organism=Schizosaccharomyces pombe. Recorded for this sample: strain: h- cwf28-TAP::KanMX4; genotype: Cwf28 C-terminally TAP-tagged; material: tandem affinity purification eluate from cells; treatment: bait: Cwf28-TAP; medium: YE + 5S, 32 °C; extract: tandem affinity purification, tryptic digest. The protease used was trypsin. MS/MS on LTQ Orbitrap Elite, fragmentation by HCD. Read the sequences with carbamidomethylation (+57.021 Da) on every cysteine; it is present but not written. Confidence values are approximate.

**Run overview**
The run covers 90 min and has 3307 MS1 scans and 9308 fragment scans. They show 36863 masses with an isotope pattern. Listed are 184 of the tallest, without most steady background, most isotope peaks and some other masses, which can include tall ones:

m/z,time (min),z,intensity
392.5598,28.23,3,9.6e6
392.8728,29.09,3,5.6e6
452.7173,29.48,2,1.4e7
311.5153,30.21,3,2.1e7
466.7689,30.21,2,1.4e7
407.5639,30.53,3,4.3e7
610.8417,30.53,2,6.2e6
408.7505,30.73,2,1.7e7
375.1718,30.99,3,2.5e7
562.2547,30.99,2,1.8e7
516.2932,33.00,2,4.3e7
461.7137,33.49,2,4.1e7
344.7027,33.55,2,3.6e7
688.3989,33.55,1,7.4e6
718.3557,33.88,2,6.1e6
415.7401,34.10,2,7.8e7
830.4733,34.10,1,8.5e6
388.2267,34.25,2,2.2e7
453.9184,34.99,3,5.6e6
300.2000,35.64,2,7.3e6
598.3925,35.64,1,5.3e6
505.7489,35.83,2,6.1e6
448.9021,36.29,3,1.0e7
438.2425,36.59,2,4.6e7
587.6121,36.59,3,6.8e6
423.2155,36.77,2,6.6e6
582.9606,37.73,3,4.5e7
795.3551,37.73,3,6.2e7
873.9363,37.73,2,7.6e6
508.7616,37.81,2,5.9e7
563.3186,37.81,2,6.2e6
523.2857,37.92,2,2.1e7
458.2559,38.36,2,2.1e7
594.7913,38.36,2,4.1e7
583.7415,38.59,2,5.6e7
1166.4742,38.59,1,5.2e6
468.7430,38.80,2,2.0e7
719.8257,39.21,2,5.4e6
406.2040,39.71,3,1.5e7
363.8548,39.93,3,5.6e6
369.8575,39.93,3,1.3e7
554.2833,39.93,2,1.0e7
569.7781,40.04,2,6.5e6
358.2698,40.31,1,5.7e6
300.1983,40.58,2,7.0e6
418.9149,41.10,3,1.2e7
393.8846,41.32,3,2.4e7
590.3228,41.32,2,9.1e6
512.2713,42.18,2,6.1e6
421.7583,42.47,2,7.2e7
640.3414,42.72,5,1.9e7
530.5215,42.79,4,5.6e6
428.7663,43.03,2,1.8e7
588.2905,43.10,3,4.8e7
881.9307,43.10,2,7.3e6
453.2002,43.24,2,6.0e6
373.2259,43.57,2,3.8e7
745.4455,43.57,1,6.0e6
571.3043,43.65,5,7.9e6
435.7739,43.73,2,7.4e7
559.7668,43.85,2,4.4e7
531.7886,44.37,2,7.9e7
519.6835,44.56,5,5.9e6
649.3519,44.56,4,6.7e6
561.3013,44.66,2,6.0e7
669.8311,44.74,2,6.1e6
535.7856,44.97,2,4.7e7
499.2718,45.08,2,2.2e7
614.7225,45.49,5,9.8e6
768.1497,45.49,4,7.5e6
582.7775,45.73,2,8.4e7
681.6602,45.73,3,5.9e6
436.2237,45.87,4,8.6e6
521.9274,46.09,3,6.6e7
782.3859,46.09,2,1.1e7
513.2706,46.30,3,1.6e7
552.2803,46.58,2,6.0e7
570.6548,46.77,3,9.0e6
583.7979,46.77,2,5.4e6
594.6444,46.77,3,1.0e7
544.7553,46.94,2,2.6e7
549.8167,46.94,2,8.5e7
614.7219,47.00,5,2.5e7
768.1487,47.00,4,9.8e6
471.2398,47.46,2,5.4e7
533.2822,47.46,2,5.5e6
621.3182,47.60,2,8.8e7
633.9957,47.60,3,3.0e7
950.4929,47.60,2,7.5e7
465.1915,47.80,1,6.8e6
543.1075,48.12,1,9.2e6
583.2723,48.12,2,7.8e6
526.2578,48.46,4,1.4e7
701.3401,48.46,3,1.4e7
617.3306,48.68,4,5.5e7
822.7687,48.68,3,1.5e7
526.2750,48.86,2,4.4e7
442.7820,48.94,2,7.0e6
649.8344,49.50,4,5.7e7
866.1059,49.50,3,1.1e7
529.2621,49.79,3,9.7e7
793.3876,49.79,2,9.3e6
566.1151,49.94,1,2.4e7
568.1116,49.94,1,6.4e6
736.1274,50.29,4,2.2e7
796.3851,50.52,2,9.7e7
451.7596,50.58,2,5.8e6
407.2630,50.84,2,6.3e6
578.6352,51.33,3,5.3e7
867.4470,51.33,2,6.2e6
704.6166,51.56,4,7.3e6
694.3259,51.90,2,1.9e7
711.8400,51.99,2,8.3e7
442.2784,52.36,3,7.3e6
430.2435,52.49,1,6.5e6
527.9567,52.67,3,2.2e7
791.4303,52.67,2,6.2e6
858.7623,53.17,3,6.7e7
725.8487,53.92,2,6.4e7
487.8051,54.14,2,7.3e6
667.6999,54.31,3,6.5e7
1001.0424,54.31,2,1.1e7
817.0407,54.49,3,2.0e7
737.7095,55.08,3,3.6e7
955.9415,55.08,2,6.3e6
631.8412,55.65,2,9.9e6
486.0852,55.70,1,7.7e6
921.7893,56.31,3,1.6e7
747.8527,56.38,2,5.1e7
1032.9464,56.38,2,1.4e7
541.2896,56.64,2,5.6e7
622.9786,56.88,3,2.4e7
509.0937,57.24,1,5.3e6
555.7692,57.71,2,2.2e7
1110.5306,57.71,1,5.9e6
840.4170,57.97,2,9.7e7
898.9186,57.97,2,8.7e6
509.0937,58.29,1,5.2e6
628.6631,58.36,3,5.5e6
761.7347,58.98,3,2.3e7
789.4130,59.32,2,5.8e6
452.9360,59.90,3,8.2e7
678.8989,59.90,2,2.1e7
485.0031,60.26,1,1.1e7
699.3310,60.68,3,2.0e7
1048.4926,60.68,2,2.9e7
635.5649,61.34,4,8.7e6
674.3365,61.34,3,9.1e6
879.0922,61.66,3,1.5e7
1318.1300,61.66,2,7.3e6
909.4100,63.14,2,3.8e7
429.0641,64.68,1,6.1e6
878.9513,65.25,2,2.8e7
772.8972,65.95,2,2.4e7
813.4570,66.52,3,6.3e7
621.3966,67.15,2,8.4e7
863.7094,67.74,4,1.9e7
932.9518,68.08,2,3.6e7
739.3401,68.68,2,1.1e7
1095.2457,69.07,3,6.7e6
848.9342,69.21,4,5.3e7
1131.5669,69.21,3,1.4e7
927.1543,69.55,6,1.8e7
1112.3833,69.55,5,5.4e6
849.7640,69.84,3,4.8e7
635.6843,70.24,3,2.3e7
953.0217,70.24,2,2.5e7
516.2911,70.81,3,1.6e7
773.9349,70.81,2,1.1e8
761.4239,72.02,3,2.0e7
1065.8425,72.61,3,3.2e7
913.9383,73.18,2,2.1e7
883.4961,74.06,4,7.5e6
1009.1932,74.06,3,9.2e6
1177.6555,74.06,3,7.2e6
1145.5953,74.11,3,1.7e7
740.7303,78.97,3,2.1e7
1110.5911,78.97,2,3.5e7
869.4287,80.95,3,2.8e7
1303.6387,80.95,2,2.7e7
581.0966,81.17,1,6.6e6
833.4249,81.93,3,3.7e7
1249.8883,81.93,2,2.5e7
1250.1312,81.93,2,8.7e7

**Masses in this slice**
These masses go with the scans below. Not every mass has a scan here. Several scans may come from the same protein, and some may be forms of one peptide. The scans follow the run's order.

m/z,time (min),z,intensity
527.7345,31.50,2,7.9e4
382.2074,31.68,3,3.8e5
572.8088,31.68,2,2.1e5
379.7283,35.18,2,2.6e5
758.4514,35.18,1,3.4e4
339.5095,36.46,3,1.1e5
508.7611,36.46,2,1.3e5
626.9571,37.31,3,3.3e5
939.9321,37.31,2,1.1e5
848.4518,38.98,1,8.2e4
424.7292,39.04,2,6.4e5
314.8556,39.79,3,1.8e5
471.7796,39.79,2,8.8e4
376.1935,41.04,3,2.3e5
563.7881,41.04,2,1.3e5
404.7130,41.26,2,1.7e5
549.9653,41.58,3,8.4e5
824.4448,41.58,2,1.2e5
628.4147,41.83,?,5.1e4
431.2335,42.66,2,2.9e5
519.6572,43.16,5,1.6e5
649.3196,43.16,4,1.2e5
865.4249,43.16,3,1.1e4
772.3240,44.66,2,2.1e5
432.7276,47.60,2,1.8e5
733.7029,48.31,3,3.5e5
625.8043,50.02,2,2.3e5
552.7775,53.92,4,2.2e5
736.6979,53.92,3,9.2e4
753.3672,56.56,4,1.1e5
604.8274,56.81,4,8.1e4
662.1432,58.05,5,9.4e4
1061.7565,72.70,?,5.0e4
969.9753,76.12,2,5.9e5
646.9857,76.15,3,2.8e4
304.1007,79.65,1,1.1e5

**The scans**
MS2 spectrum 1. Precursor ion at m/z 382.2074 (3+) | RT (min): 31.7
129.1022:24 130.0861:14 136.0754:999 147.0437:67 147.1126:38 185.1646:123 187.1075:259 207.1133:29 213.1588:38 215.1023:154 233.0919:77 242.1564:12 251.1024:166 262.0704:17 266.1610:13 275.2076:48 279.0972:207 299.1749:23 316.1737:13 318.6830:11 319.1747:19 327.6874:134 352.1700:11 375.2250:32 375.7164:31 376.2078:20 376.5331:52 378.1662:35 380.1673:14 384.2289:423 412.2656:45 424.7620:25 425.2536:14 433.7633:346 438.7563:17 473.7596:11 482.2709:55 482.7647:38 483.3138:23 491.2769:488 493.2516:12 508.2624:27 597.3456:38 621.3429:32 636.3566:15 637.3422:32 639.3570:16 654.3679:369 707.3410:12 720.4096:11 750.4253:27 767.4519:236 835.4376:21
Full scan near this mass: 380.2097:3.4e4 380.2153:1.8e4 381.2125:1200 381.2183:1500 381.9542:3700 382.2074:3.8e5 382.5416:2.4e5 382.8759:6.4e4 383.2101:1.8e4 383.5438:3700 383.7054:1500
Fragment assignments: y1 +K = 147.1126, y2 +K = 275.2076, y3 +H = 412.2656, y4^2 +A = 242.1564, y5 +N = 597.3456, y5^2 = 299.1749, y6 +G = 654.3679, y6^2 = 327.6874, y7 +L = 767.4519, y7^2 = 384.2289, y8^2 +V = 433.7633, y9^2 +D = 491.2769, b2 +YD = 279.0972, b3 +V = 378.1662, y1-H2O = 129.1022, y1-NH3 = 130.0861, y6-NH3 = 637.3422, y6-NH3^2 = 319.1747, y7-NH3 = 750.4253, y7-NH3^2 = 375.7164, y8-NH3^2 = 425.2536, y9-H2O^2 = 482.2709, y9-NH3^2 = 482.7647, a2 = 251.1024, prec-H2O^3 = 376.2078, prec-NH3^3 = 376.5331, VL-CO internal = 185.1646, DV-CO internal = 187.1075, VL internal = 213.1588, DV internal = 215.1023, HK internal = 266.1610, GNAH internal = 380.1673, imm. Y = 136.0754
Proposed sequence: YDVLGNAHKK (prob. 0.99)
Protein: Pre-mRNA-processing protein 45 (prp45, Q09882)

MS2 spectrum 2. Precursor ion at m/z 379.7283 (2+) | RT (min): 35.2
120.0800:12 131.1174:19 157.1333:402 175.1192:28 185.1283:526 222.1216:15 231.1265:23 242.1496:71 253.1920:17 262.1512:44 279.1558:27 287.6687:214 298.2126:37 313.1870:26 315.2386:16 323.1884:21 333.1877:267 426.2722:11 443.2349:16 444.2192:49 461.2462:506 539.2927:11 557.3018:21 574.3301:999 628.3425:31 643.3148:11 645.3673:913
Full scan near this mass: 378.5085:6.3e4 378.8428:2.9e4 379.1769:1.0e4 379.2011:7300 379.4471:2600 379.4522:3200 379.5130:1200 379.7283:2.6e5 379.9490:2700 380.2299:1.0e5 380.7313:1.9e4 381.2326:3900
Fragment assignments: y1 +R = 175.1192, y2 +S = 262.1512, y3 +A = 333.1877, y4 +Q = 461.2462, y4^2 = 231.1265, y5 +L = 574.3301, y5^2 = 287.6687, y6 +A = 645.3673, y6^2 = 323.1884, b2 +IA = 185.1283, b3 +L = 298.2126, b4 +Q = 426.2722, y4-H2O = 443.2349, y4-NH3 = 444.2192, y4-H2O^2 = 222.1216, y5-NH3 = 557.3018, y5-NH3^2 = 279.1558, y6-NH3 = 628.3425, a2 = 157.1333, LQ internal = 242.1496, ALQ internal = 313.1870
Proposed sequence: IALQASR (prob. 0.99)
Protein: Peptidyl-prolyl cis-trans isomerase cyp8 (cyp8, Q09928)

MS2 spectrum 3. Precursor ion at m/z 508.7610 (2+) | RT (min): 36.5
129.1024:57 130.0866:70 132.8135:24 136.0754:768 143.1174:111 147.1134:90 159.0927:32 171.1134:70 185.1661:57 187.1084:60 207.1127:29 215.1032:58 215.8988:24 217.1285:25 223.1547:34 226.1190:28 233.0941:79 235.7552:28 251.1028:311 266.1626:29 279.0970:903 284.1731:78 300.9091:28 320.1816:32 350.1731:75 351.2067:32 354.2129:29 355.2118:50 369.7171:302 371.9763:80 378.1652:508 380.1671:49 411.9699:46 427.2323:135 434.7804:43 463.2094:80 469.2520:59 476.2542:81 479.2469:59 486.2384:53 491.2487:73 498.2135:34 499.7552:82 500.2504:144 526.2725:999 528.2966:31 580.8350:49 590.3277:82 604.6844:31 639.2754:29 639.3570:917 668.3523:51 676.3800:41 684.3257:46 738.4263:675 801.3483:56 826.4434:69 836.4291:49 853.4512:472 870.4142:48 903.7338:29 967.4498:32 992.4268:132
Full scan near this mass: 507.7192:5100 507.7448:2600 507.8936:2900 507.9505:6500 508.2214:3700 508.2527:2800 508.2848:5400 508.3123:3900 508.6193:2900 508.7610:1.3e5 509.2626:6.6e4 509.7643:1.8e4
Compared with scan 1, this peptide measures about 128.09 Da lighter. Shared peaks include scan 1's b2, b3 and y1. Moved by the same mass, divided by the ion's charge: scan 1's y3 to 284.1731 (y2 here), y5 to 469.2520 (y4 here), y6 to 526.2725 (y5 here), y7 to 639.3570 (y6 here), y7^2 to 320.1816 (y6^2 here).
Fragment assignments: y1 +K = 147.1134, y2 +H = 284.1731, y3 +A = 355.2118, y4 +N = 469.2520, y5 +G = 526.2725, y6 +L = 639.3570, y6^2 = 320.1816, y7 +V = 738.4263, y7^2 = 369.7171, y8 +D = 853.4512, y8^2 = 427.2323, b2 +YD = 279.0970, b3 +V = 378.1652, b4 +L = 491.2487, b8 = 870.4142, y1-H2O = 129.1024, y1-NH3 = 130.0866, y2-H2O = 266.1626, y8-NH3 = 836.4291, a2 = 251.1028, a3 = 350.1731, prec-H2O^2 = 499.7552, prec-NH3^2 = 500.2504, LG-CO internal = 143.1174, LG internal = 171.1134, DV-CO internal = 187.1084, DV internal = 215.1032, GNAH internal = 380.1671, imm. Y = 136.0754
Proposed sequence: YDVLGNAHK (prob. 0.99)
Protein: Pre-mRNA-processing protein 45 (prp45, Q09882)

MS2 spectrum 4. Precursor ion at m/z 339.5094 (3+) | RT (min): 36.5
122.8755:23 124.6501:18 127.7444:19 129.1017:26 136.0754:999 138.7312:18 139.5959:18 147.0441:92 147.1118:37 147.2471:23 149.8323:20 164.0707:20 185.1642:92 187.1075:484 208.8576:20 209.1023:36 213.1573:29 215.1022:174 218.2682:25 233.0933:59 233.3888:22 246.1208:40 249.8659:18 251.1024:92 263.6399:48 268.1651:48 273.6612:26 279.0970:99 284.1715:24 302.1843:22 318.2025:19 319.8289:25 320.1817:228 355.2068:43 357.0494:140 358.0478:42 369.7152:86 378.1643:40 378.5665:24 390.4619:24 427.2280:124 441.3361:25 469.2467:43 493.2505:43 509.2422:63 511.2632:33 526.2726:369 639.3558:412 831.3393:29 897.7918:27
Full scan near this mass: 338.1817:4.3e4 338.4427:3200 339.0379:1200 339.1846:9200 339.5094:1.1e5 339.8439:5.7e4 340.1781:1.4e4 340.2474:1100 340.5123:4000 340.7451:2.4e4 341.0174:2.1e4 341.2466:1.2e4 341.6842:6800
Same neutral mass as scan 3, at another charge and at about the same time. Shared peaks include that scan's y2, y3, y4, y5, y6, y6^2, y7^2 and y8^2.
Fragment assignments: y1 +K = 147.1118, y2 +H = 284.1715, y3 +A = 355.2068, y4 +N = 469.2467, y5 +G = 526.2726, y5^2 = 263.6399, y6 +L = 639.3558, y6^2 = 320.1817, y7^2 +V = 369.7152, y8^2 +D = 427.2280, b2 +YD = 279.0970, b3 +V = 378.1643, y1-H2O = 129.1017, y5-NH3 = 509.2422, a2 = 251.1024, VL-CO internal = 185.1642, DV-CO internal = 187.1075, AH internal = 209.1023, VL internal = 213.1573, DV internal = 215.1022, imm. Y = 136.0754
Proposed sequence: YDVLGNAHK (prob. 0.99)
Protein: Pre-mRNA-processing protein 45 (prp45, Q09882)

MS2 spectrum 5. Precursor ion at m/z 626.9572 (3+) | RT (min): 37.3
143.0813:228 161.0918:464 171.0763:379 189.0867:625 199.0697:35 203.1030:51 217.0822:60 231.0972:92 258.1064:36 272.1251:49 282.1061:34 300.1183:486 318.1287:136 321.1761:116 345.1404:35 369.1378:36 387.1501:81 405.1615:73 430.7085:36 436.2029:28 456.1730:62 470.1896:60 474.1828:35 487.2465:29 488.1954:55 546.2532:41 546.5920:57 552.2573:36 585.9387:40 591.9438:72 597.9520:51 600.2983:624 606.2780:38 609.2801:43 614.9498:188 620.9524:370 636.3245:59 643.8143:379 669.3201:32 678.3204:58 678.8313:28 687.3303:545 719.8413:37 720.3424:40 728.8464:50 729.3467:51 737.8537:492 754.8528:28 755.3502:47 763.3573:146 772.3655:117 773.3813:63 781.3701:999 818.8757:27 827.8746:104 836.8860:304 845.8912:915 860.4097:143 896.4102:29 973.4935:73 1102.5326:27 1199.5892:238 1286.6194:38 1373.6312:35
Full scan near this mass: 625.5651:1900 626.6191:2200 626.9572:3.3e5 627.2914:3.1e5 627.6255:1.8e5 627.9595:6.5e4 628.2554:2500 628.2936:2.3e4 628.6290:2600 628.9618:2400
Fragment assignments: y3 +SSK = 321.1761, y3^2 = 161.0918, y4 +D = 436.2029, y6 +SL = 636.3245, y7 +H = 773.3813, y8 +S = 860.4097, y8^2 = 430.7085, y9 +L = 973.4935, y9^2 = 487.2465, y10 +E = 1102.5326, y11 +P = 1199.5892, y11^2 = 600.2983, y12 +S = 1286.6194, y12^2 = 643.8143, y13^2 +S = 687.3303, y14^2 +T = 737.8537, y15^2 +S = 781.3701, y16^2 +E = 845.8912, y17^2 +T = 896.4102, b2 +ST = 189.0867, b3 +E = 318.1287, b4 +S = 405.1615, y13-H2O^2 = 678.3204, y14-H2O^2 = 728.8464, y14-NH3^2 = 729.3467, y15-H2O^2 = 772.3655, y16-H2O^2 = 836.8860, b2-H2O = 171.0763, b3-H2O = 300.1183, b4-H2O = 387.1501, b5-H2O = 488.1954, prec-H2O^3 = 620.9524, ES-H2O internal = 199.0697, TE-CO internal = 203.1030, ES internal = 217.0822, TE internal = 231.0972, SSP internal = 272.1251
Proposed sequence: STESTSSPELSHSLDSSK (prob. 0.99)
Protein: Peptidyl-prolyl cis-trans isomerase cyp8 (cyp8, Q09928)

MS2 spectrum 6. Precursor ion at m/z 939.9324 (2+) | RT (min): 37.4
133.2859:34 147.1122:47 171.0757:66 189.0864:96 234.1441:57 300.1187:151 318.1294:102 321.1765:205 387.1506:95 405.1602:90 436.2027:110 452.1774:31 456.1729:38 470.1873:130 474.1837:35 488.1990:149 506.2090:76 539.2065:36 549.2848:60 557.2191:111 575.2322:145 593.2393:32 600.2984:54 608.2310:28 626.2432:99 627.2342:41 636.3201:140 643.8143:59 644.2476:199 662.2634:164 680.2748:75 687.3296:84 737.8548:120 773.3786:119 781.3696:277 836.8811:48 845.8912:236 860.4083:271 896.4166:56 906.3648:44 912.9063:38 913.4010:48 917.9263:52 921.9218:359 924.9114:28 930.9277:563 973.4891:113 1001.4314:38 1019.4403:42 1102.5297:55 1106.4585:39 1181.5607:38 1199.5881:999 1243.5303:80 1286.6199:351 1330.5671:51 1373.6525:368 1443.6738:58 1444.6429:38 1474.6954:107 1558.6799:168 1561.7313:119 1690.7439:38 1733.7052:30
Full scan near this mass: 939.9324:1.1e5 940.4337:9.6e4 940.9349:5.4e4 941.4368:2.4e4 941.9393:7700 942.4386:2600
Same neutral mass as scan 5, at another charge and at about the same time. Shared peaks include scan 5's y11^2, y12, y12^2, y13^2, y14^2, y15^2, y16^2 and y17^2.
Fragment assignments: y1 +K = 147.1122, y2 +S = 234.1441, y3 +S = 321.1765, y4 +D = 436.2027, y5 +L = 549.2848, y6 +S = 636.3201, y7 +H = 773.3786, y8 +S = 860.4083, y9 +L = 973.4891, y10 +E = 1102.5297, y11 +P = 1199.5881, y11^2 = 600.2984, y12 +S = 1286.6199, y12^2 = 643.8143, y13 +S = 1373.6525, y13^2 = 687.3296, y14 +T = 1474.6954, y14^2 = 737.8548, y15 +S = 1561.7313, y15^2 = 781.3696, y16^2 +E = 845.8912, y17^2 +T = 896.4166, b2 +ST = 189.0864, b3 +E = 318.1294, b4 +S = 405.1602, b5 +T = 506.2090, b6 +S = 593.2393, b7 +S = 680.2748, b9 +PE = 906.3648, b10 +L = 1019.4403, b12 +SH = 1243.5303, b13 +S = 1330.5671, b15 +LD = 1558.6799, y16-H2O^2 = 836.8811, b2-H2O = 171.0757, b3-H2O = 300.1187, b4-H2O = 387.1506, b5-H2O = 488.1990, b6-H2O = 575.2322, b7-H2O = 662.2634, b10-H2O = 1001.4314, prec-H2O^2 = 930.9277
Proposed sequence: STESTSSPELSHSLDSSK (prob. 0.99)
Protein: Peptidyl-prolyl cis-trans isomerase cyp8 (cyp8, Q09928)

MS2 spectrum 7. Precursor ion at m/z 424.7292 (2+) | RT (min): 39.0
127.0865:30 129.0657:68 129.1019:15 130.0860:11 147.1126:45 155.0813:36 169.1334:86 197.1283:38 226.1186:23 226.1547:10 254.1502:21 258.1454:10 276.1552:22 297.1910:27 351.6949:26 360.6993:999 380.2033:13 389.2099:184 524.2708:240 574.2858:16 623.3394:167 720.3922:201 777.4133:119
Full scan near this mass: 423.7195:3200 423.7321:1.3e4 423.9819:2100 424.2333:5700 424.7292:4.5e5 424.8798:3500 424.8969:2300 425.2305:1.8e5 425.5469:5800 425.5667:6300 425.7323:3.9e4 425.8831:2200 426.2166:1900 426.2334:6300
Fragment assignments: y1 +K = 147.1126, y2 +E = 276.1552, y4 +TF = 524.2708, y5 +V = 623.3394, y6 +P = 720.3922, y6^2 = 360.6993, y7 +G = 777.4133, y7^2 = 389.2099, b2 +AG = 129.0657, b3 +P = 226.1186, y1-H2O = 129.1019, y1-NH3 = 130.0860, y2-H2O = 258.1454, y6-H2O^2 = 351.6949, y7-H2O^2 = 380.2033, GP-CO internal = 127.0865, GP internal = 155.0813, PV-CO internal = 169.1334, PV internal = 197.1283, GPV internal = 254.1502, PVTFE internal = 574.2858
Proposed sequence: AGPVTFEK (prob. 0.99)
Protein: Pre-mRNA-processing protein 45 (prp45, Q09882)

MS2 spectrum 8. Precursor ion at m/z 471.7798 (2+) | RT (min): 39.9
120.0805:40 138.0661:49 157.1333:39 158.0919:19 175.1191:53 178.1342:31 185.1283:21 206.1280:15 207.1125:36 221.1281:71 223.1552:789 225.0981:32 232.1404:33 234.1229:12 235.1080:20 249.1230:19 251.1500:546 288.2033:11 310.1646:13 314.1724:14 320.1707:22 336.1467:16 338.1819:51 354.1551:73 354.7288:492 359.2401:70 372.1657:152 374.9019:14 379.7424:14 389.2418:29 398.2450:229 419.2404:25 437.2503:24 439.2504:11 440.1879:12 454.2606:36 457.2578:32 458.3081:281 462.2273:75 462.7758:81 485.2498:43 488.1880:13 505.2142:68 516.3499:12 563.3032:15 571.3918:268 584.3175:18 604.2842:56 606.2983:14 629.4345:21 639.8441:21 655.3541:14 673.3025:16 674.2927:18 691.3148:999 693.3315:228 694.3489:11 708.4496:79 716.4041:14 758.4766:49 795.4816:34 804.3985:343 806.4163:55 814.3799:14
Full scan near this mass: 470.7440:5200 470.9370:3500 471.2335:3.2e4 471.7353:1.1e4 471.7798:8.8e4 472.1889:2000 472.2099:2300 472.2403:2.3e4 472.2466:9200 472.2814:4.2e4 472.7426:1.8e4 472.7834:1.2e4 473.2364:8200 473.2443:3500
Fragment assignments: y1 +R = 175.1191, y2 +I = 288.2033, y3 +A = 359.2401, y4 +V = 458.3081, y5 +I = 571.3918, y6 +H = 708.4496, y6^2 = 354.7288, y7 +S = 795.4816, y7^2 = 398.2450, b2 +FS = 235.1080, b3 +H = 372.1657, b4 +I = 485.2498, b5 +V = 584.3175, b6 +A = 655.3541, y1-NH3 = 158.0919, y7-H2O^2 = 389.2418, b3-H2O = 354.1551, b4-H2O^2 = 234.1229, a2 = 207.1125, a4 = 457.2578, prec-H2O^2 = 462.7758, SHI-H2O internal = 320.1707, SHI internal = 338.1819, SHIV internal = 437.2503, imm. F = 120.0805
Proposed sequence: FSHIVAIR (prob. 0.99)
Protein: Peptidyl-prolyl cis-trans isomerase cyp8 (cyp8, Q09928)

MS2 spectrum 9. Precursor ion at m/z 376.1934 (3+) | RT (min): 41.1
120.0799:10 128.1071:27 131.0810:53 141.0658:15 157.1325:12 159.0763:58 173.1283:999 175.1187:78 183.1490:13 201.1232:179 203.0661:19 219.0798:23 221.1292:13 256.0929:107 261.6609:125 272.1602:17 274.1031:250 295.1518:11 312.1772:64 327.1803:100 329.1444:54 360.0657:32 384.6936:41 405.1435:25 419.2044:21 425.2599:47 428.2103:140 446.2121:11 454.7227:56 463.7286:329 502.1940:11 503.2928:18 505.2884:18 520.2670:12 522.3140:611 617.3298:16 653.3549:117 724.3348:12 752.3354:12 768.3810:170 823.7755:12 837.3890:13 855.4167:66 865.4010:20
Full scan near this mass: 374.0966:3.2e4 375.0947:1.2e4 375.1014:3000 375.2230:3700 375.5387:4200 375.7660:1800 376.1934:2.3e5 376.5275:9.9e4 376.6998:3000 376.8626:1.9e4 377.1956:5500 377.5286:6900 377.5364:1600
Fragment assignments: y1 +R = 175.1187, y2 +H = 312.1772, y3 +I = 425.2599, y4 +P = 522.3140, y4^2 = 261.6609, y5 +M = 653.3549, y5^2 = 327.1803, y6 +D = 768.3810, y6^2 = 384.6936, y7 +S = 855.4167, y7^2 = 428.2103, y8^2 +A = 463.7286, y9^2 +I = 520.2670, b2 +SI = 201.1232, b3 +A = 272.1602, y2-NH3 = 295.1518, y4-NH3 = 505.2884, y7-H2O^2 = 419.2044, y8-H2O^2 = 454.7227, a2 = 173.1283, AS-CO internal = 131.0810, AS-H2O internal = 141.0658, AS internal = 159.0763, SD internal = 203.0661, ASD-H2O internal = 256.0929, ASD internal = 274.1031, ASDM internal = 405.1435
Proposed sequence: SIASDMPIHR (prob. 0.99)
Protein: Peptidyl-prolyl cis-trans isomerase cyp8 (cyp8, Q09928)

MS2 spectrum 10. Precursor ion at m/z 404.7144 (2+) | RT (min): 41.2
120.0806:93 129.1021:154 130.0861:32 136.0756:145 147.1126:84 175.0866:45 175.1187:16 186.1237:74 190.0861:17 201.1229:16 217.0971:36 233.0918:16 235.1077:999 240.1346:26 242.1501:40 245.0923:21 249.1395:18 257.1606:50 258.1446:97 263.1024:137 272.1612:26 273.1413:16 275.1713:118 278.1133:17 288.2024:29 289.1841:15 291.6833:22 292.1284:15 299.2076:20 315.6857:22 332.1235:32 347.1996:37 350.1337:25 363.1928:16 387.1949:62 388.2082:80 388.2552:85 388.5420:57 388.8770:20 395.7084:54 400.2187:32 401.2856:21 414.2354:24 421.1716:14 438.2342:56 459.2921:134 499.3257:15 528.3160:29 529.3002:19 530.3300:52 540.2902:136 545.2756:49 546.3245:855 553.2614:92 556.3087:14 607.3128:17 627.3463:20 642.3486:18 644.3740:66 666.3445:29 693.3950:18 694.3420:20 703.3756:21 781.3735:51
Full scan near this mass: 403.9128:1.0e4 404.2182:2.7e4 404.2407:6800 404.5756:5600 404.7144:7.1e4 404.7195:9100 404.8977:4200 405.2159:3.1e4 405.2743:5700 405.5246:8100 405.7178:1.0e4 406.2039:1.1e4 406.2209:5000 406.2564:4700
Fragment assignments: y1 +K = 147.1126, y2 +Q = 275.1713, y3 +I = 388.2552, y4 +A = 459.2921, y5 +S = 546.3245, y6 +F = 693.3950, y6^2 = 347.1996, b2 +DF = 263.1024, b3 +S = 350.1337, b4 +A = 421.1716, y1-H2O = 129.1021, y1-NH3 = 130.0861, y2-H2O = 257.1606, y2-NH3 = 258.1446, y5-H2O = 528.3160, y5-NH3 = 529.3002, b2-H2O = 245.0923, b3-H2O = 332.1235, a2 = 235.1077, prec-H2O^2 = 395.7084, IQ internal = 242.1501, SAI internal = 272.1612, SAIQ internal = 400.2187, imm. F = 120.0806
Proposed sequence: DFSAIQK (prob. 0.99)
Protein: Peptidyl-prolyl cis-trans isomerase cyp8 (cyp8, Q09928)

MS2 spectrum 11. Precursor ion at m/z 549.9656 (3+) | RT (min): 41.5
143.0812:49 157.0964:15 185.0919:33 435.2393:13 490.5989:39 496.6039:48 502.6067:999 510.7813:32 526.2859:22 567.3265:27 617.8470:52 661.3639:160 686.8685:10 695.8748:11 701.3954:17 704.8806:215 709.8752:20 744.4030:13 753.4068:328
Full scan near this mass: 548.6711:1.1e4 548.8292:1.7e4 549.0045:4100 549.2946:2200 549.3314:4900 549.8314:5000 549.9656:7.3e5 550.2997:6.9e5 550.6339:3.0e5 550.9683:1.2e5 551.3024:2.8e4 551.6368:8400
Fragment assignments: y7 = 701.3954, y9^2 +YR = 510.7813, y10^2 +L = 567.3265, y11^2 +T = 617.8470, y12^2 +S = 661.3639, y13^2 +S = 704.8806, y14^2 +P = 753.4068, y14^3 = 502.6067, y15^3 +A = 526.2859, b2 +AA = 143.0812, y13-H2O^2 = 695.8748, y14-H2O^2 = 744.4030, PS-CO internal = 157.0964, PS internal = 185.0919
Proposed sequence: AAPSSTLYRPGATLSR (prob. 0.90)
Protein: Pre-mRNA-processing protein 45 (prp45, Q09882)

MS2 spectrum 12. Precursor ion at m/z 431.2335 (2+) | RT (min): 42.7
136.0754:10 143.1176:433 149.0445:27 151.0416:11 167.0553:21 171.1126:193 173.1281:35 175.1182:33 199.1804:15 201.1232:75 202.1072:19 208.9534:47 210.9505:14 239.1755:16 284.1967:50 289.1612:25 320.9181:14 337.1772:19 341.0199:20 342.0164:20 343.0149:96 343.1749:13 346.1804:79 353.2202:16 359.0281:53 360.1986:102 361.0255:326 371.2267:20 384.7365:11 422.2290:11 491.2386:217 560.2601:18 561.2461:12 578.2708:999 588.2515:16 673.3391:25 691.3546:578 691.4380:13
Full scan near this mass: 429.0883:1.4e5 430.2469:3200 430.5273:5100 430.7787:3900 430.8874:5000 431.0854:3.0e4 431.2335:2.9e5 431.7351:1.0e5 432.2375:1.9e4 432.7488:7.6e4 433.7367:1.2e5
Fragment assignments: y1 +R = 175.1182, y2 +N = 289.1612, y3 +A = 360.1986, y4 +M = 491.2386, y5 +S = 578.2708, y6 +I = 691.3546, y6^2 = 346.1804, b2 +GI = 171.1126, b3 +I = 284.1967, b4 +S = 371.2267, y3-NH3 = 343.1749, y5-H2O = 560.2601, y5-NH3 = 561.2461, y6-H2O = 673.3391, y6-H2O^2 = 337.1772, b4-H2O = 353.2202, a2 = 143.1176, prec-H2O^2 = 422.2290, IS-CO internal = 173.1281, IS internal = 201.1232
Proposed sequence: GIISMANR (prob. 0.99)
Protein: Peptidyl-prolyl cis-trans isomerase cyp8 (cyp8, Q09928)

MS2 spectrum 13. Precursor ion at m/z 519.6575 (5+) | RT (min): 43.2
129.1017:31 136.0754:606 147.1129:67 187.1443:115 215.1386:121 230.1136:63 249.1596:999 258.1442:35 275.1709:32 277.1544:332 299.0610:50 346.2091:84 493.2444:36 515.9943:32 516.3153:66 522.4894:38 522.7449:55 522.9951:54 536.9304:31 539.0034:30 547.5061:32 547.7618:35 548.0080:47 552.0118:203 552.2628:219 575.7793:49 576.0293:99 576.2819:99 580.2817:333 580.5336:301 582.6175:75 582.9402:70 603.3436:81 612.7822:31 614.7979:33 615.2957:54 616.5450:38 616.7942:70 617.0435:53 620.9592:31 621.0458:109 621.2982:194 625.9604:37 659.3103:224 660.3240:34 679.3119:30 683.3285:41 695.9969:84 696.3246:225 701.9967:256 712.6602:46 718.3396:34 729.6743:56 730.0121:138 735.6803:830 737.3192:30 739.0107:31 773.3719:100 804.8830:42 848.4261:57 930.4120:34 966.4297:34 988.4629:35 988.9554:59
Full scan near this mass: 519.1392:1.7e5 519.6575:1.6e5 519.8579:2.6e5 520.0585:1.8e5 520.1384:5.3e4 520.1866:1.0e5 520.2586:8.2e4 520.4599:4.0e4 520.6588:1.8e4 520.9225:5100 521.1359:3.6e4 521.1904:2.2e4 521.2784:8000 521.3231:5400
Fragment assignments: y1 +K = 147.1129, y2 +Q = 275.1709, y3 +A = 346.2091, y5 +GI = 516.3153, y6 +S = 603.3436, y9 +GGM = 848.4261, y10^2 +H = 493.2444, y12^2 +GW = 614.7979, y13^2 +H = 683.3285, y16^2 +SGV = 804.8830, y16^3 = 536.9304, y17^3 +H = 582.6175, y19^2 +TE = 988.4629, y19^3 = 659.3103, y20^3 +Q = 701.9967, y21^3 +T = 735.6803, y22^3 +I = 773.3719, b2 +LY = 277.1544, b15^3 = 582.9402, b17^3 +GG = 620.9592, b20^3 +MSG = 712.6602, y1-H2O = 129.1017, y2-NH3 = 258.1442, a2 = 249.1596, IT-CO internal = 187.1443, IT internal = 215.1386, TQ internal = 230.1136, imm. Y = 136.0754
Proposed sequence: LYITQTEHSGVHGWHGGMSGIAQK (prob. 0.99)
Protein: Peptidyl-prolyl cis-trans isomerase cyp8 (cyp8, Q09928)

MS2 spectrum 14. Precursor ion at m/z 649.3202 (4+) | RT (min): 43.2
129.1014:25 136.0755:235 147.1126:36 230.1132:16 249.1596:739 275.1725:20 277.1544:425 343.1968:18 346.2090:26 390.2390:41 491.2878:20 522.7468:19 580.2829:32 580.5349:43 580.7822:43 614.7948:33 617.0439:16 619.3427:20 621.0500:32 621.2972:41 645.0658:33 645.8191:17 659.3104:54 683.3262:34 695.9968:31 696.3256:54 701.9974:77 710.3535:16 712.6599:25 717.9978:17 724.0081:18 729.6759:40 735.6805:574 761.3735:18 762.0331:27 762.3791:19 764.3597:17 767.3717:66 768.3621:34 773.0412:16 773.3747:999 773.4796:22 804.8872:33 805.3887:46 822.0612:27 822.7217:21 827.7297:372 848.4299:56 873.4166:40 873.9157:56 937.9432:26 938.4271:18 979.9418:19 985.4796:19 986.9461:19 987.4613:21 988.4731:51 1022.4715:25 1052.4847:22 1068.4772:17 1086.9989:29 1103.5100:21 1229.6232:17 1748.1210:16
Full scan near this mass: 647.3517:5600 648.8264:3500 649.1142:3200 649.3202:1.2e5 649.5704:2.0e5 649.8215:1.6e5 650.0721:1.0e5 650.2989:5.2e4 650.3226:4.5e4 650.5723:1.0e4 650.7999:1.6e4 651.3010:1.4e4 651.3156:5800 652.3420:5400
The same neutral mass as scan 13, at another charge and at about the same time. Shared peaks include scan 13's y12^2, y13^2, y16^2, y19^2, y19^3, y20^3, y21^3 and y22^3.
Fragment assignments: y1 +K = 147.1126, y2 +Q = 275.1725, y3 +A = 346.2090, y9 = 848.4299, y10 +H = 985.4796, y12^2 +GW = 614.7948, y13^2 +H = 683.3262, y15^2 +GV = 761.3735, y16^2 +S = 804.8872, y17^2 +H = 873.4166, y18^2 +E = 937.9432, y19^2 +T = 988.4731, y19^3 = 659.3104, y20^2 +Q = 1052.4847, y20^3 = 701.9974, y21^3 +T = 735.6805, y22^3 +I = 773.3747, y22^4 = 580.2829, y23^3 +Y = 827.7297, y23^4 = 621.0500, b2 +LY = 277.1544, b3 +I = 390.2390, b4 +T = 491.2878, b5 +Q = 619.3427, b11 = 1229.6232, b14^2 +HGW = 805.3887, b15^2 +H = 873.9157, b20^2 = 1068.4772, b20^3 = 712.6599, y1-H2O = 129.1014, y19-NH3^2 = 979.9418, b18-H2O^2 = 987.4613, a2 = 249.1596, prec-NH3^4 = 645.0658, TQ internal = 230.1132, ITQ internal = 343.1968, imm. Y = 136.0755, y22^4 iso1 = 580.5349, y22^4 iso2 = 580.7822, y23^4 iso1 = 621.2972
Proposed sequence: LYITQTEHSGVHGWHGGMSGIAQK (prob. 0.99)
Protein: Peptidyl-prolyl cis-trans isomerase cyp8 (cyp8, Q09928)

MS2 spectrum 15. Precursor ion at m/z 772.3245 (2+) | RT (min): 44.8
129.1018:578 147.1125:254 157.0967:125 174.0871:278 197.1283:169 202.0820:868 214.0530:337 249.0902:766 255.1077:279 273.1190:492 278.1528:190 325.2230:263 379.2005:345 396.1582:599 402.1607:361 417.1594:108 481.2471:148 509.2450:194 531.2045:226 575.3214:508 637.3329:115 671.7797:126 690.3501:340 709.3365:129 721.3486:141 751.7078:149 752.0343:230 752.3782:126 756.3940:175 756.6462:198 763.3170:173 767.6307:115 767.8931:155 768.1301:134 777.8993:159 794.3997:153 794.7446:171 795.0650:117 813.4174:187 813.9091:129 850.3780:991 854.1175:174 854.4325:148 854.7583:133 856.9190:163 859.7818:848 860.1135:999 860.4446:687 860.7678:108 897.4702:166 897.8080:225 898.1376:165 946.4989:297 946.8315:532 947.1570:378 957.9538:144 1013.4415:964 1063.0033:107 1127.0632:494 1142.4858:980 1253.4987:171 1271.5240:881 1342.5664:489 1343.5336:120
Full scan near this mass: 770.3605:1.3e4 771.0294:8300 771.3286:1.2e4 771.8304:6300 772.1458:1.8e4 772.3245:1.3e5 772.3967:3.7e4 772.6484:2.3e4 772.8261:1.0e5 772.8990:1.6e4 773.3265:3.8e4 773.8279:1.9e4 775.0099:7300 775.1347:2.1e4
Fragment assignments: y1 +K = 147.1125, y2 +M = 278.1528, y3 +T = 379.2005, y5 +PV = 575.3214, y6 +D = 690.3501, y7 +C = 850.3780, y8 +Y = 1013.4415, y9 +E = 1142.4858, y10 +E = 1271.5240, y11 +A = 1342.5664, y11^2 = 671.7797, b2 +NS = 202.0820, b3 +A = 273.1190, b4 +E = 402.1607, b5 +E = 531.2045, y1-H2O = 129.1018, b3-H2O = 255.1077, a2 = 174.0871, prec-H2O^2 = 763.3170, PV internal = 197.1283, SAEE internal = 417.1594
Proposed sequence: NSAEEYCDPVTMK (prob. 0.99)
Protein: Peptidyl-prolyl cis-trans isomerase cyp8 (cyp8, Q09928)

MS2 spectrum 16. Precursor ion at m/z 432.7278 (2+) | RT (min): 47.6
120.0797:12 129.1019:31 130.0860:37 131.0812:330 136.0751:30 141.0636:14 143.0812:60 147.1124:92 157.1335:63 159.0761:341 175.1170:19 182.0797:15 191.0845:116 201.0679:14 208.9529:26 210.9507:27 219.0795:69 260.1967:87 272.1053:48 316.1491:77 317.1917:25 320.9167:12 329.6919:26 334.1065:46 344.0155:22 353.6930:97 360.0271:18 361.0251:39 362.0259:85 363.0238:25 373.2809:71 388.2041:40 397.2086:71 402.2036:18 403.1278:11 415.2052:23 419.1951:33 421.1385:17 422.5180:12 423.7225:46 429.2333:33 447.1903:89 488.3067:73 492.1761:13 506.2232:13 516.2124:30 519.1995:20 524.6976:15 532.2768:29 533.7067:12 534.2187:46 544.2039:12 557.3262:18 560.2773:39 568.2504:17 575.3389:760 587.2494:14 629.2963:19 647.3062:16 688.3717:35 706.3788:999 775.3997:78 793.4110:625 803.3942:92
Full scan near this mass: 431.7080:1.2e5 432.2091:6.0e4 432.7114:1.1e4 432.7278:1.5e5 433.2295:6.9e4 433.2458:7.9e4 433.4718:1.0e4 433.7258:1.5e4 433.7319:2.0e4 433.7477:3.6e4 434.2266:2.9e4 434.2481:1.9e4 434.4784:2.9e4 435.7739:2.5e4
Fragment assignments: y1 +K = 147.1124, y2 +I = 260.1967, y3 +L = 373.2809, y4 +D = 488.3067, y5 +S = 575.3389, y6 +M = 706.3788, y6^2 = 353.6930, y7 +S = 793.4110, y7^2 = 397.2086, b2 +AS = 159.0761, b5 +MSD = 492.1761, y1-H2O = 129.1019, y1-NH3 = 130.0860, y5-H2O = 557.3262, y6-H2O = 688.3717, y7-H2O = 775.3997, y7-H2O^2 = 388.2041, b2-H2O = 141.0636, b3-H2O = 272.1053, b6-H2O = 587.2494, a2 = 131.0812, prec-H2O^2 = 423.7225, SM-CO internal = 191.0845, SM-H2O internal = 201.0679, SM internal = 219.0795, SDL internal = 316.1491, MSD internal = 334.1065, SMSD internal = 421.1385, SDLI internal = 429.2333, MSDL internal = 447.1903
Proposed sequence: ASMSDLIK (prob. 0.99)
Protein: Peptidyl-prolyl cis-trans isomerase cyp8 (cyp8, Q09928)

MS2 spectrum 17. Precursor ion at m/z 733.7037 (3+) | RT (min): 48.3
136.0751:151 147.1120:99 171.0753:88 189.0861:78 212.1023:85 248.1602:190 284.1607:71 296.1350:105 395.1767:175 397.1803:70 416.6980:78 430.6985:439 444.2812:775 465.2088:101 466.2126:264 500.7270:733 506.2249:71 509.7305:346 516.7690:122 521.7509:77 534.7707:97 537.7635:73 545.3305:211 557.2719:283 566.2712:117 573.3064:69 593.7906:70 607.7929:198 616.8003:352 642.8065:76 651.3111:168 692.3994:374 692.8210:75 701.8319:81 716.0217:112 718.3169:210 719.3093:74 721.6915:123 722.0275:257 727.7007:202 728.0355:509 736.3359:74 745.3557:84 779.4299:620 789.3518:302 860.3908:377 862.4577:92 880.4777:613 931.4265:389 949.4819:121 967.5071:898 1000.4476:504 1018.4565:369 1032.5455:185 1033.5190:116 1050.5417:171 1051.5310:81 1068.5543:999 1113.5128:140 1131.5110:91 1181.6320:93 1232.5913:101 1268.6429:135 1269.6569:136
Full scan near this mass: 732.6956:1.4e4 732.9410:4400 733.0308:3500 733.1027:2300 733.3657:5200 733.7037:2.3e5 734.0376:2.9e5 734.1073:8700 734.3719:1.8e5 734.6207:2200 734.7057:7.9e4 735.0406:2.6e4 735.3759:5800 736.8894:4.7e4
Fragment assignments: y1 +K = 147.1120, y2 +T = 248.1602, y4 +PV = 444.2812, y5 +T = 545.3305, y6 +F = 692.3994, y7 +S = 779.4299, y8 +T = 880.4777, y9 +S = 967.5071, y10 +T = 1068.5543, y11 +L = 1181.6320, b3 +ASH = 296.1350, b4 +T = 397.1803, b7 +TGY = 718.3169, b8 +A = 789.3518, b8^2 = 395.1767, b9 +A = 860.3908, b9^2 = 430.6985, b10 +A = 931.4265, b10^2 = 466.2126, b11 +S = 1018.4565, b11^2 = 509.7305, b12^2 +L = 566.2712, b13 +T = 1232.5913, b13^2 = 616.8003, y8-H2O = 862.4577, y10-H2O = 1050.5417, y10-NH3 = 1051.5310, b11-H2O = 1000.4476, b11-H2O^2 = 500.7270, b12-H2O^2 = 557.2719, b13-H2O^2 = 607.7929, b14-H2O^2 = 651.3111, b15-H2O^2 = 701.8319, b16-H2O^2 = 745.3557, prec-H2O^3 = 727.7007, prec-NH3^3 = 728.0355, TS-H2O internal = 171.0753, TS internal = 189.0861, imm. Y = 136.0751
Proposed sequence: ASHTTGYAAASLTSTSFTPVTK (prob. 0.99)
Protein: Peptidyl-prolyl cis-trans isomerase cyp8 (cyp8, Q09928)

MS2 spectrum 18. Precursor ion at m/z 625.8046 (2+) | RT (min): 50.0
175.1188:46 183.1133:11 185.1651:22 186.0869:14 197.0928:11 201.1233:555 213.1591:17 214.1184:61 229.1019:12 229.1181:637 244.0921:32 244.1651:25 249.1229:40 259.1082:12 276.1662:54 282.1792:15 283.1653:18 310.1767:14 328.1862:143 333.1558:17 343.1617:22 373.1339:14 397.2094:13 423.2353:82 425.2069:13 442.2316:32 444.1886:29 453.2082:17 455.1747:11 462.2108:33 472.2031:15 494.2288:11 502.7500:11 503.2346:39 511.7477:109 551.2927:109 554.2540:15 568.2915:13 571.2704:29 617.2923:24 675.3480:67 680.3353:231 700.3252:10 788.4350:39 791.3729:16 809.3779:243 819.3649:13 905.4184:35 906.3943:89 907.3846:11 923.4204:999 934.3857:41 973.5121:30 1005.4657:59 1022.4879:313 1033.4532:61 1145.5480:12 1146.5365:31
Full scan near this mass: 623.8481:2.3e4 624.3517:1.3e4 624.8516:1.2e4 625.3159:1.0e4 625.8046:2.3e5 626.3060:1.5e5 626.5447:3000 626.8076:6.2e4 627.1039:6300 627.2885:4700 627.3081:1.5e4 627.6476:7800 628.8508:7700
Fragment assignments: y1 +R = 175.1188, y2 +T = 276.1662, y3 +F = 423.2353, y4 +Q = 551.2927, y5 +E = 680.3353, y6 +E = 809.3779, y7 +N = 923.4204, y7^2 = 462.2108, y8 +V = 1022.4879, y8^2 = 511.7477, y9^2 +L = 568.2915, b2 +DL = 229.1181, b3 +V = 328.1862, b4 +N = 442.2316, b5 +E = 571.2704, y6-H2O = 791.3729, y7-H2O = 905.4184, y7-NH3 = 906.3943, y7-H2O^2 = 453.2082, y8-NH3 = 1005.4657, y8-NH3^2 = 503.2346, b3-H2O = 310.1767, b4-NH3 = 425.2069, a2 = 201.1233, prec-NH3^2 = 617.2923, LV-CO internal = 185.1651, LV internal = 213.1591, VN internal = 214.1184, NE internal = 244.0921, FT internal = 249.1229, VNE internal = 343.1617, NEE internal = 373.1339, VNEE internal = 472.2031
Proposed sequence: DLVNEEQFTR (prob. 0.99)
Protein: Peptidyl-prolyl cis-trans isomerase cyp8 (cyp8, Q09928)

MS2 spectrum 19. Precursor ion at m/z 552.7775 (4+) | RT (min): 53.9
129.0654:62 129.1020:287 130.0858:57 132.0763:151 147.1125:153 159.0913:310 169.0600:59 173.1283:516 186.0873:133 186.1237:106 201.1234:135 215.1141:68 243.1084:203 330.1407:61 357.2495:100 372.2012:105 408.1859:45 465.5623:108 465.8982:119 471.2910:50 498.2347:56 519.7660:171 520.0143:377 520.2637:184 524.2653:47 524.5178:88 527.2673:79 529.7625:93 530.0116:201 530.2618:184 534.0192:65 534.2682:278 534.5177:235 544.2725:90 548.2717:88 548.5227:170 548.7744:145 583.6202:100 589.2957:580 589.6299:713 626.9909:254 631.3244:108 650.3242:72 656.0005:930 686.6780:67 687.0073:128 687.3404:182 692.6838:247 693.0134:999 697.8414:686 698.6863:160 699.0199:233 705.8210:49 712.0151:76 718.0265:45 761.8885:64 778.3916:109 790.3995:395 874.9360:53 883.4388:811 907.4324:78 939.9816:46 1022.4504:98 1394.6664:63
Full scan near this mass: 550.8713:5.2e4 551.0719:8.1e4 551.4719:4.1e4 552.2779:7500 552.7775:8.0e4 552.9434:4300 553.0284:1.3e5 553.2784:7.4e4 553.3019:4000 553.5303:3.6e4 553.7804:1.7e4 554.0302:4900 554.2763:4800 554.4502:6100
Fragment assignments: y1 +K = 147.1125, y3 +PL = 357.2495, y4 +N = 471.2910, y5 +C = 631.3244, y6 +F = 778.3916, y7 +E = 907.4324, y8 +D = 1022.4504, y11 +PFK = 1394.6664, y11^2 = 697.8414, y11^3 = 465.5623, y12^2 +K = 761.8885, y13^2 +G = 790.3995, y13^3 = 527.2673, y14^2 +W = 883.4388, y14^3 = 589.2957, y15^2 +I = 939.9816, y15^3 = 626.9909, y16^3 +S = 656.0005, y17^3 +Q = 698.6863, y17^4 = 524.2653, b3 +GGQ = 243.1084, b4 +S = 330.1407, y1-H2O = 129.1020, y1-NH3 = 130.0858, a3 = 215.1141, prec-H2O^4 = 548.2717, prec-NH3^4 = 548.5227, SI-CO internal = 173.1283, GQ internal = 186.0873, GK internal = 186.1237, SI internal = 201.1234, WGK internal = 372.2012, imm. W = 159.0913, y11^3 iso1 = 465.8982, y17^4 iso1 = 524.5178, prec-NH3^4 iso1 = 548.7744, y14^3 iso1 = 589.6299, y17^3 iso1 = 699.0199
Proposed sequence: GGQSIWGKPFKDEFCNPLK (prob. 0.99)
Protein: Peptidyl-prolyl cis-trans isomerase cyp8 (cyp8, Q09928)

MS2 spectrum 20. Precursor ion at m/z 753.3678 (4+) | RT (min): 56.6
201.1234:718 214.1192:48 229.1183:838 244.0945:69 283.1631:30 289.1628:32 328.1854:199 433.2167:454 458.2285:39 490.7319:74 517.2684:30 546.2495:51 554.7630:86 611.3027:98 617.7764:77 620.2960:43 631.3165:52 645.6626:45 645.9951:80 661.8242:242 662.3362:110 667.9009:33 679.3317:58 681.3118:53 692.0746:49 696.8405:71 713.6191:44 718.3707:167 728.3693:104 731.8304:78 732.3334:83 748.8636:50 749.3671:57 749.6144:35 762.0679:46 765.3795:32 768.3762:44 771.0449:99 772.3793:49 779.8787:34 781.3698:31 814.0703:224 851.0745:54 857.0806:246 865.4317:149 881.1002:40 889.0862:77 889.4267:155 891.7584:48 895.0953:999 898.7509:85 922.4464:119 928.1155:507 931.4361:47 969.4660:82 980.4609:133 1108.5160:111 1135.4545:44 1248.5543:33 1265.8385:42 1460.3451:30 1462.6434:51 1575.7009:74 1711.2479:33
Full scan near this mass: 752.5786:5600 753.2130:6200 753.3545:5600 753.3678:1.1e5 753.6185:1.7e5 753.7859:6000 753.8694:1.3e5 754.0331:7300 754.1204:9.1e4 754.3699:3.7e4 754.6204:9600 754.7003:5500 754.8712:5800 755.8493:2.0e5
Fragment assignments: y2 +NR = 289.1628, y4 +VE = 517.2684, y5 +N = 631.3165, y6 +H = 768.3762, y7 +P = 865.4317, y7^2 = 433.2167, y8 +D = 980.4609, y8^2 = 490.7319, y9 +Q = 1108.5160, y9^2 = 554.7630, y10^2 +I = 611.3027, y11^2 +T = 661.8242, y12^2 +I = 718.3707, y16^3 = 645.6626, y17^3 +T = 679.3317, y18^3 +F = 728.3693, y19^3 +Q = 771.0449, y20^3 +E = 814.0703, y21^3 +E = 857.0806, y22^3 +N = 895.0953, y23^3 +V = 928.1155, b2 +DL = 229.1183, b3 +V = 328.1854, b12 = 1462.6434, b12^2 = 731.8304, b13 +I = 1575.7009, y9-NH3^2 = 546.2495, a2 = 201.1234, prec-H2O^4 = 748.8636, VN internal = 214.1192, NE internal = 244.0945, TIQD internal = 458.2285, y16^3 iso1 = 645.9951, b12^2 iso1 = 732.3334
Proposed sequence: DLVNEEQFTRDDIITIQDPHNVENR (prob. 0.99)
Protein: Peptidyl-prolyl cis-trans isomerase cyp8 (cyp8, Q09928)

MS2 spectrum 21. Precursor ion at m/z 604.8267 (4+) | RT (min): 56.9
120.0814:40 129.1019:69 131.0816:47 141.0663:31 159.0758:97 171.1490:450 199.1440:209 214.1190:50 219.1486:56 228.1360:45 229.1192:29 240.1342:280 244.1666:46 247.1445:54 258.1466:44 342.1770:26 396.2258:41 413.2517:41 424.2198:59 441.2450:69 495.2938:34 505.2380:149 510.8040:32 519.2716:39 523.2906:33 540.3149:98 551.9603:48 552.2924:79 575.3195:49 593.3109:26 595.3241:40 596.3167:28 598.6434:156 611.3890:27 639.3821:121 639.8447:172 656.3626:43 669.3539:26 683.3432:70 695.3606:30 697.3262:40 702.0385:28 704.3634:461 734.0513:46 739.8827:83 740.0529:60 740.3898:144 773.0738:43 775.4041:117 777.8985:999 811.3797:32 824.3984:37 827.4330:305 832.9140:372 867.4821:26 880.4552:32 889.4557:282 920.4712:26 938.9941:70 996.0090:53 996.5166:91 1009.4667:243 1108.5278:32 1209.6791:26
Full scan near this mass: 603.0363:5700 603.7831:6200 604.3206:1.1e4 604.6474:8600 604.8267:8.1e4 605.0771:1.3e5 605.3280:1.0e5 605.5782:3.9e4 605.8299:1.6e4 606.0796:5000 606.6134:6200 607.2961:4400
Fragment assignments: y2 +PK = 244.1666, y6 = 697.3262, y7 +N = 811.3797, y9 +PT = 1009.4667, y9^2 = 505.2380, y10 +V = 1108.5278, y12^2 +EK = 683.3432, y13^2 +L = 739.8827, y14^2 +A = 775.4041, y15^2 +D = 832.9140, y16^2 +L = 889.4557, y16^3 = 593.3109, y17^2 +V = 938.9941, y18^2 +N = 996.0090, y19^3 +L = 702.0385, y21^3 +GG = 740.0529, y22^3 +V = 773.0738, b2 +VV = 199.1440, b6 = 540.3149, b7 +V = 639.3821, b9 +LD = 867.4821, y1-H2O = 129.1019, y15-NH3^2 = 824.3984, y16-H2O^2 = 880.4552, b6-NH3 = 523.2906, a2 = 171.1490, a7 = 611.3890, NV internal = 214.1190, LN internal = 228.1360, LD internal = 229.1192, EK-H2O internal = 240.1342, EK internal = 258.1466, GGLN internal = 342.1770, y21^3 iso1 = 740.3898, y18^2 iso1 = 996.5166
Proposed sequence: VVGGLNVLDALEKVPTNSNDHPK (prob. 0.99)
Protein: Peptidyl-prolyl cis-trans isomerase cyp8 (cyp8, Q09928)

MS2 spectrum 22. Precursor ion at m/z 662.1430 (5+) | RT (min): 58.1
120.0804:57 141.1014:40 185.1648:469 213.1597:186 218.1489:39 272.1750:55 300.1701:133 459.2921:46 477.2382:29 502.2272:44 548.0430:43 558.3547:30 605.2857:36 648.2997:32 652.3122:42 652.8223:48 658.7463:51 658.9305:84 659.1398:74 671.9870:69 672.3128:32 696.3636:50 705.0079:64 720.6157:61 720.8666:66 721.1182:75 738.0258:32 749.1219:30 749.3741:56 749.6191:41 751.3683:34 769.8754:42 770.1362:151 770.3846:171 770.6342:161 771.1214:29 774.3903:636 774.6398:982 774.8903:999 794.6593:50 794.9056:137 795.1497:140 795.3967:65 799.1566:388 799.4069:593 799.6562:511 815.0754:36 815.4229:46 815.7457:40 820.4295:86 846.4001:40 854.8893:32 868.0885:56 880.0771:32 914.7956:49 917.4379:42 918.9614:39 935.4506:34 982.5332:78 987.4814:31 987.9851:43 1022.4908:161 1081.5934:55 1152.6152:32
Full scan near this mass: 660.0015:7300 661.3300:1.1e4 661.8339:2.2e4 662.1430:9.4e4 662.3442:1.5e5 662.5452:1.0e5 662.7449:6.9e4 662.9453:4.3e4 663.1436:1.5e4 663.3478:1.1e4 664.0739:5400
Fragment assignments: y2 +AK = 218.1489, y4 +QL = 459.2921, y5 +V = 558.3547, y8 +YNF = 982.5332, y9 +V = 1081.5934, y10 +A = 1152.6152, y16^2 = 918.9614, y17^2 +H = 987.4814, y18^3 +L = 696.3636, y21^3 +NIE = 815.0754, y24^3 +GEI = 914.7956, b2 +IV = 213.1597, b7 = 751.3683, b23^3 = 868.0885, y13-NH3^2 = 720.8666, a2 = 185.1648, prec-NH3^5 = 658.7463, imm. F = 120.0804, y17^2 iso1 = 987.9851
Proposed sequence: IVTNHGEINIELHTDYAPHAVYNFVQLAK (prob. 0.90)
Protein: Peptidyl-prolyl cis-trans isomerase cyp8 (cyp8, Q09928)

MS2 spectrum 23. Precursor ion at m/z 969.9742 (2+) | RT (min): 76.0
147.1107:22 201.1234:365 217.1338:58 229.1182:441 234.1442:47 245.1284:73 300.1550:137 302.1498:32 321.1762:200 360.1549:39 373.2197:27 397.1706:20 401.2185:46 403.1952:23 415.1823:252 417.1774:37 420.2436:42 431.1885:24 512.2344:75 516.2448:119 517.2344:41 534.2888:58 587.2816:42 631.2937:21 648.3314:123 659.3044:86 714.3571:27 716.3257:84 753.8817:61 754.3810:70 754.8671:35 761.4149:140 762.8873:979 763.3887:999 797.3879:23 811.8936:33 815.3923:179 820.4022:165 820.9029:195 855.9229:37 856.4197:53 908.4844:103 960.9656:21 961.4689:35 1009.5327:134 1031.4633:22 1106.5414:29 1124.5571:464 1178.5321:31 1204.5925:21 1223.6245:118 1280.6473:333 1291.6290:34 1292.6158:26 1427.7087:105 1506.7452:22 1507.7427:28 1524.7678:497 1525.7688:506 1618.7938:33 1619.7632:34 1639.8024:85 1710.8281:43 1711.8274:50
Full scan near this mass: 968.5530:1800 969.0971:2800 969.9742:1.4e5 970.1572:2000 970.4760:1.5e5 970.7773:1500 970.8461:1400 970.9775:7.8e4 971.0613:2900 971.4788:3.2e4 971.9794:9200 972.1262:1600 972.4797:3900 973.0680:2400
Fragment assignments: y1 +K = 147.1107, y2 +S = 234.1442, y3 +S = 321.1762, y4 +V = 420.2436, y5 +N = 534.2888, y6 +N = 648.3314, y7 +L = 761.4149, y8 +F = 908.4844, y9 +T = 1009.5327, y10 +D = 1124.5571, y11 +V = 1223.6245, y12 +G = 1280.6473, y13 +F = 1427.7087, y13^2 = 714.3571, y14 +P = 1524.7678, y14^2 = 762.8873, y15 +D = 1639.8024, y15^2 = 820.4022, y16 +A = 1710.8281, y16^2 = 855.9229, b2 +DI = 229.1182, b3 +A = 300.1550, b4 +D = 415.1823, b5 +P = 512.2344, b6 +F = 659.3044, b7 +G = 716.3257, b8 +V = 815.3923, b10 +DT = 1031.4633, b11 +F = 1178.5321, b12 +L = 1291.6290, y10-H2O = 1106.5414, y14-H2O = 1506.7452, y14-NH3 = 1507.7427, y14-H2O^2 = 753.8817, y14-NH3^2 = 754.3810, y15-NH3^2 = 811.8936, b4-H2O = 397.1706, b8-H2O = 797.3879, a2 = 201.1234, prec-H2O^2 = 960.9656, prec-NH3^2 = 961.4689, PF-CO internal = 217.1338, PF internal = 245.1284, PFG internal = 302.1498, DPF internal = 360.1549, PFGV internal = 401.2185, DPFG internal = 417.1774, ADPF internal = 431.1885, PFGVD internal = 516.2448, y14^2 iso1 = 763.3887, y15^2 iso1 = 820.9029, y16^2 iso1 = 856.4197, y14 iso1 = 1525.7688, y16 iso1 = 1711.8274
Proposed sequence: DIADPFGVDTFLNNVSSK (prob. 0.99)
Protein: Pre-mRNA-processing protein 45 (prp45, Q09882)

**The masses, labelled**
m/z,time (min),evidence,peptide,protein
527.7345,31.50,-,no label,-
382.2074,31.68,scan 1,YDVLGNAHKK,prp45
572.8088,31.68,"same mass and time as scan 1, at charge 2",YDVLGNAHKK,prp45
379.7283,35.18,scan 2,IALQASR,cyp8
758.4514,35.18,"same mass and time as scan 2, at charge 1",IALQASR,cyp8
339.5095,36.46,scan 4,YDVLGNAHK,prp45
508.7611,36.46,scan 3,YDVLGNAHK,prp45
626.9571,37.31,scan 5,STESTSSPELSHSLDSSK,cyp8
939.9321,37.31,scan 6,STESTSSPELSHSLDSSK,cyp8
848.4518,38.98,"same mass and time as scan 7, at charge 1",AGPVTFEK,prp45
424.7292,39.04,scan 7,AGPVTFEK,prp45
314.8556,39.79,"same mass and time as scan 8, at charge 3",FSHIVAIR,cyp8
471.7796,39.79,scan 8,FSHIVAIR,cyp8
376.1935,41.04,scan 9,SIASDMPIHR,cyp8
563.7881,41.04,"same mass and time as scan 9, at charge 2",SIASDMPIHR,cyp8
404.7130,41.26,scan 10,DFSAIQK,cyp8
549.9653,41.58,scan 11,AAPSSTLYRPGATLSR,prp45
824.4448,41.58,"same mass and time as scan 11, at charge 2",AAPSSTLYRPGATLSR,prp45
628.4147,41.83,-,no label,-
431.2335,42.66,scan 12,GIISMANR,cyp8
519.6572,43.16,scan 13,LYITQTEHSGVHGWHGGMSGIAQK,cyp8
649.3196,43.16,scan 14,LYITQTEHSGVHGWHGGMSGIAQK,cyp8
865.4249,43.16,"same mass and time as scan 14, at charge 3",LYITQTEHSGVHGWHGGMSGIAQK,cyp8
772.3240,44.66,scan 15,NSAEEYCDPVTMK,cyp8
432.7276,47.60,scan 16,ASMSDLIK,cyp8
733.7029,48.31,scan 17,ASHTTGYAAASLTSTSFTPVTK,cyp8
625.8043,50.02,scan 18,DLVNEEQFTR,cyp8
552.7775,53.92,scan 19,GGQSIWGKPFKDEFCNPLK,cyp8
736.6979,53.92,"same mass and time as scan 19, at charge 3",GGQSIWGKPFKDEFCNPLK,cyp8
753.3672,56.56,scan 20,DLVNEEQFTRDDIITIQDPHNVENR,cyp8
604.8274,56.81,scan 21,VVGGLNVLDALEKVPTNSNDHPK,cyp8
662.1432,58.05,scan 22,IVTNHGEINIELHTDYAPHAVYNFVQLAK,cyp8
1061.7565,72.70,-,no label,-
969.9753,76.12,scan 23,DIADPFGVDTFLNNVSSK,prp45
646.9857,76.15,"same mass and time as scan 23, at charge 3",DIADPFGVDTFLNNVSSK,prp45
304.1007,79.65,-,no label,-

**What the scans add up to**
- Scans 1, 3, 4, 7, 11 and 23: 5 peptides of Pre-mRNA-processing protein 45 (prp45, Q09882). These scans cover residues 477-492, 509-518 and 530-555 of its 557 residues.
- Scans 2, 5, 6, 8, 9, 10, 12, 13, 14, 15, 16, 17, 18, 19, 20, 21 and 22: 15 peptides of Peptidyl-prolyl cis-trans isomerase cyp8 (cyp8, Q09928). These scans cover residues 8-31, 90-97, 103-115, 120-127, 150-181, 196-202, 205-254, 280-308, 337-355, 360-367 and 396-418 of its 516 residues.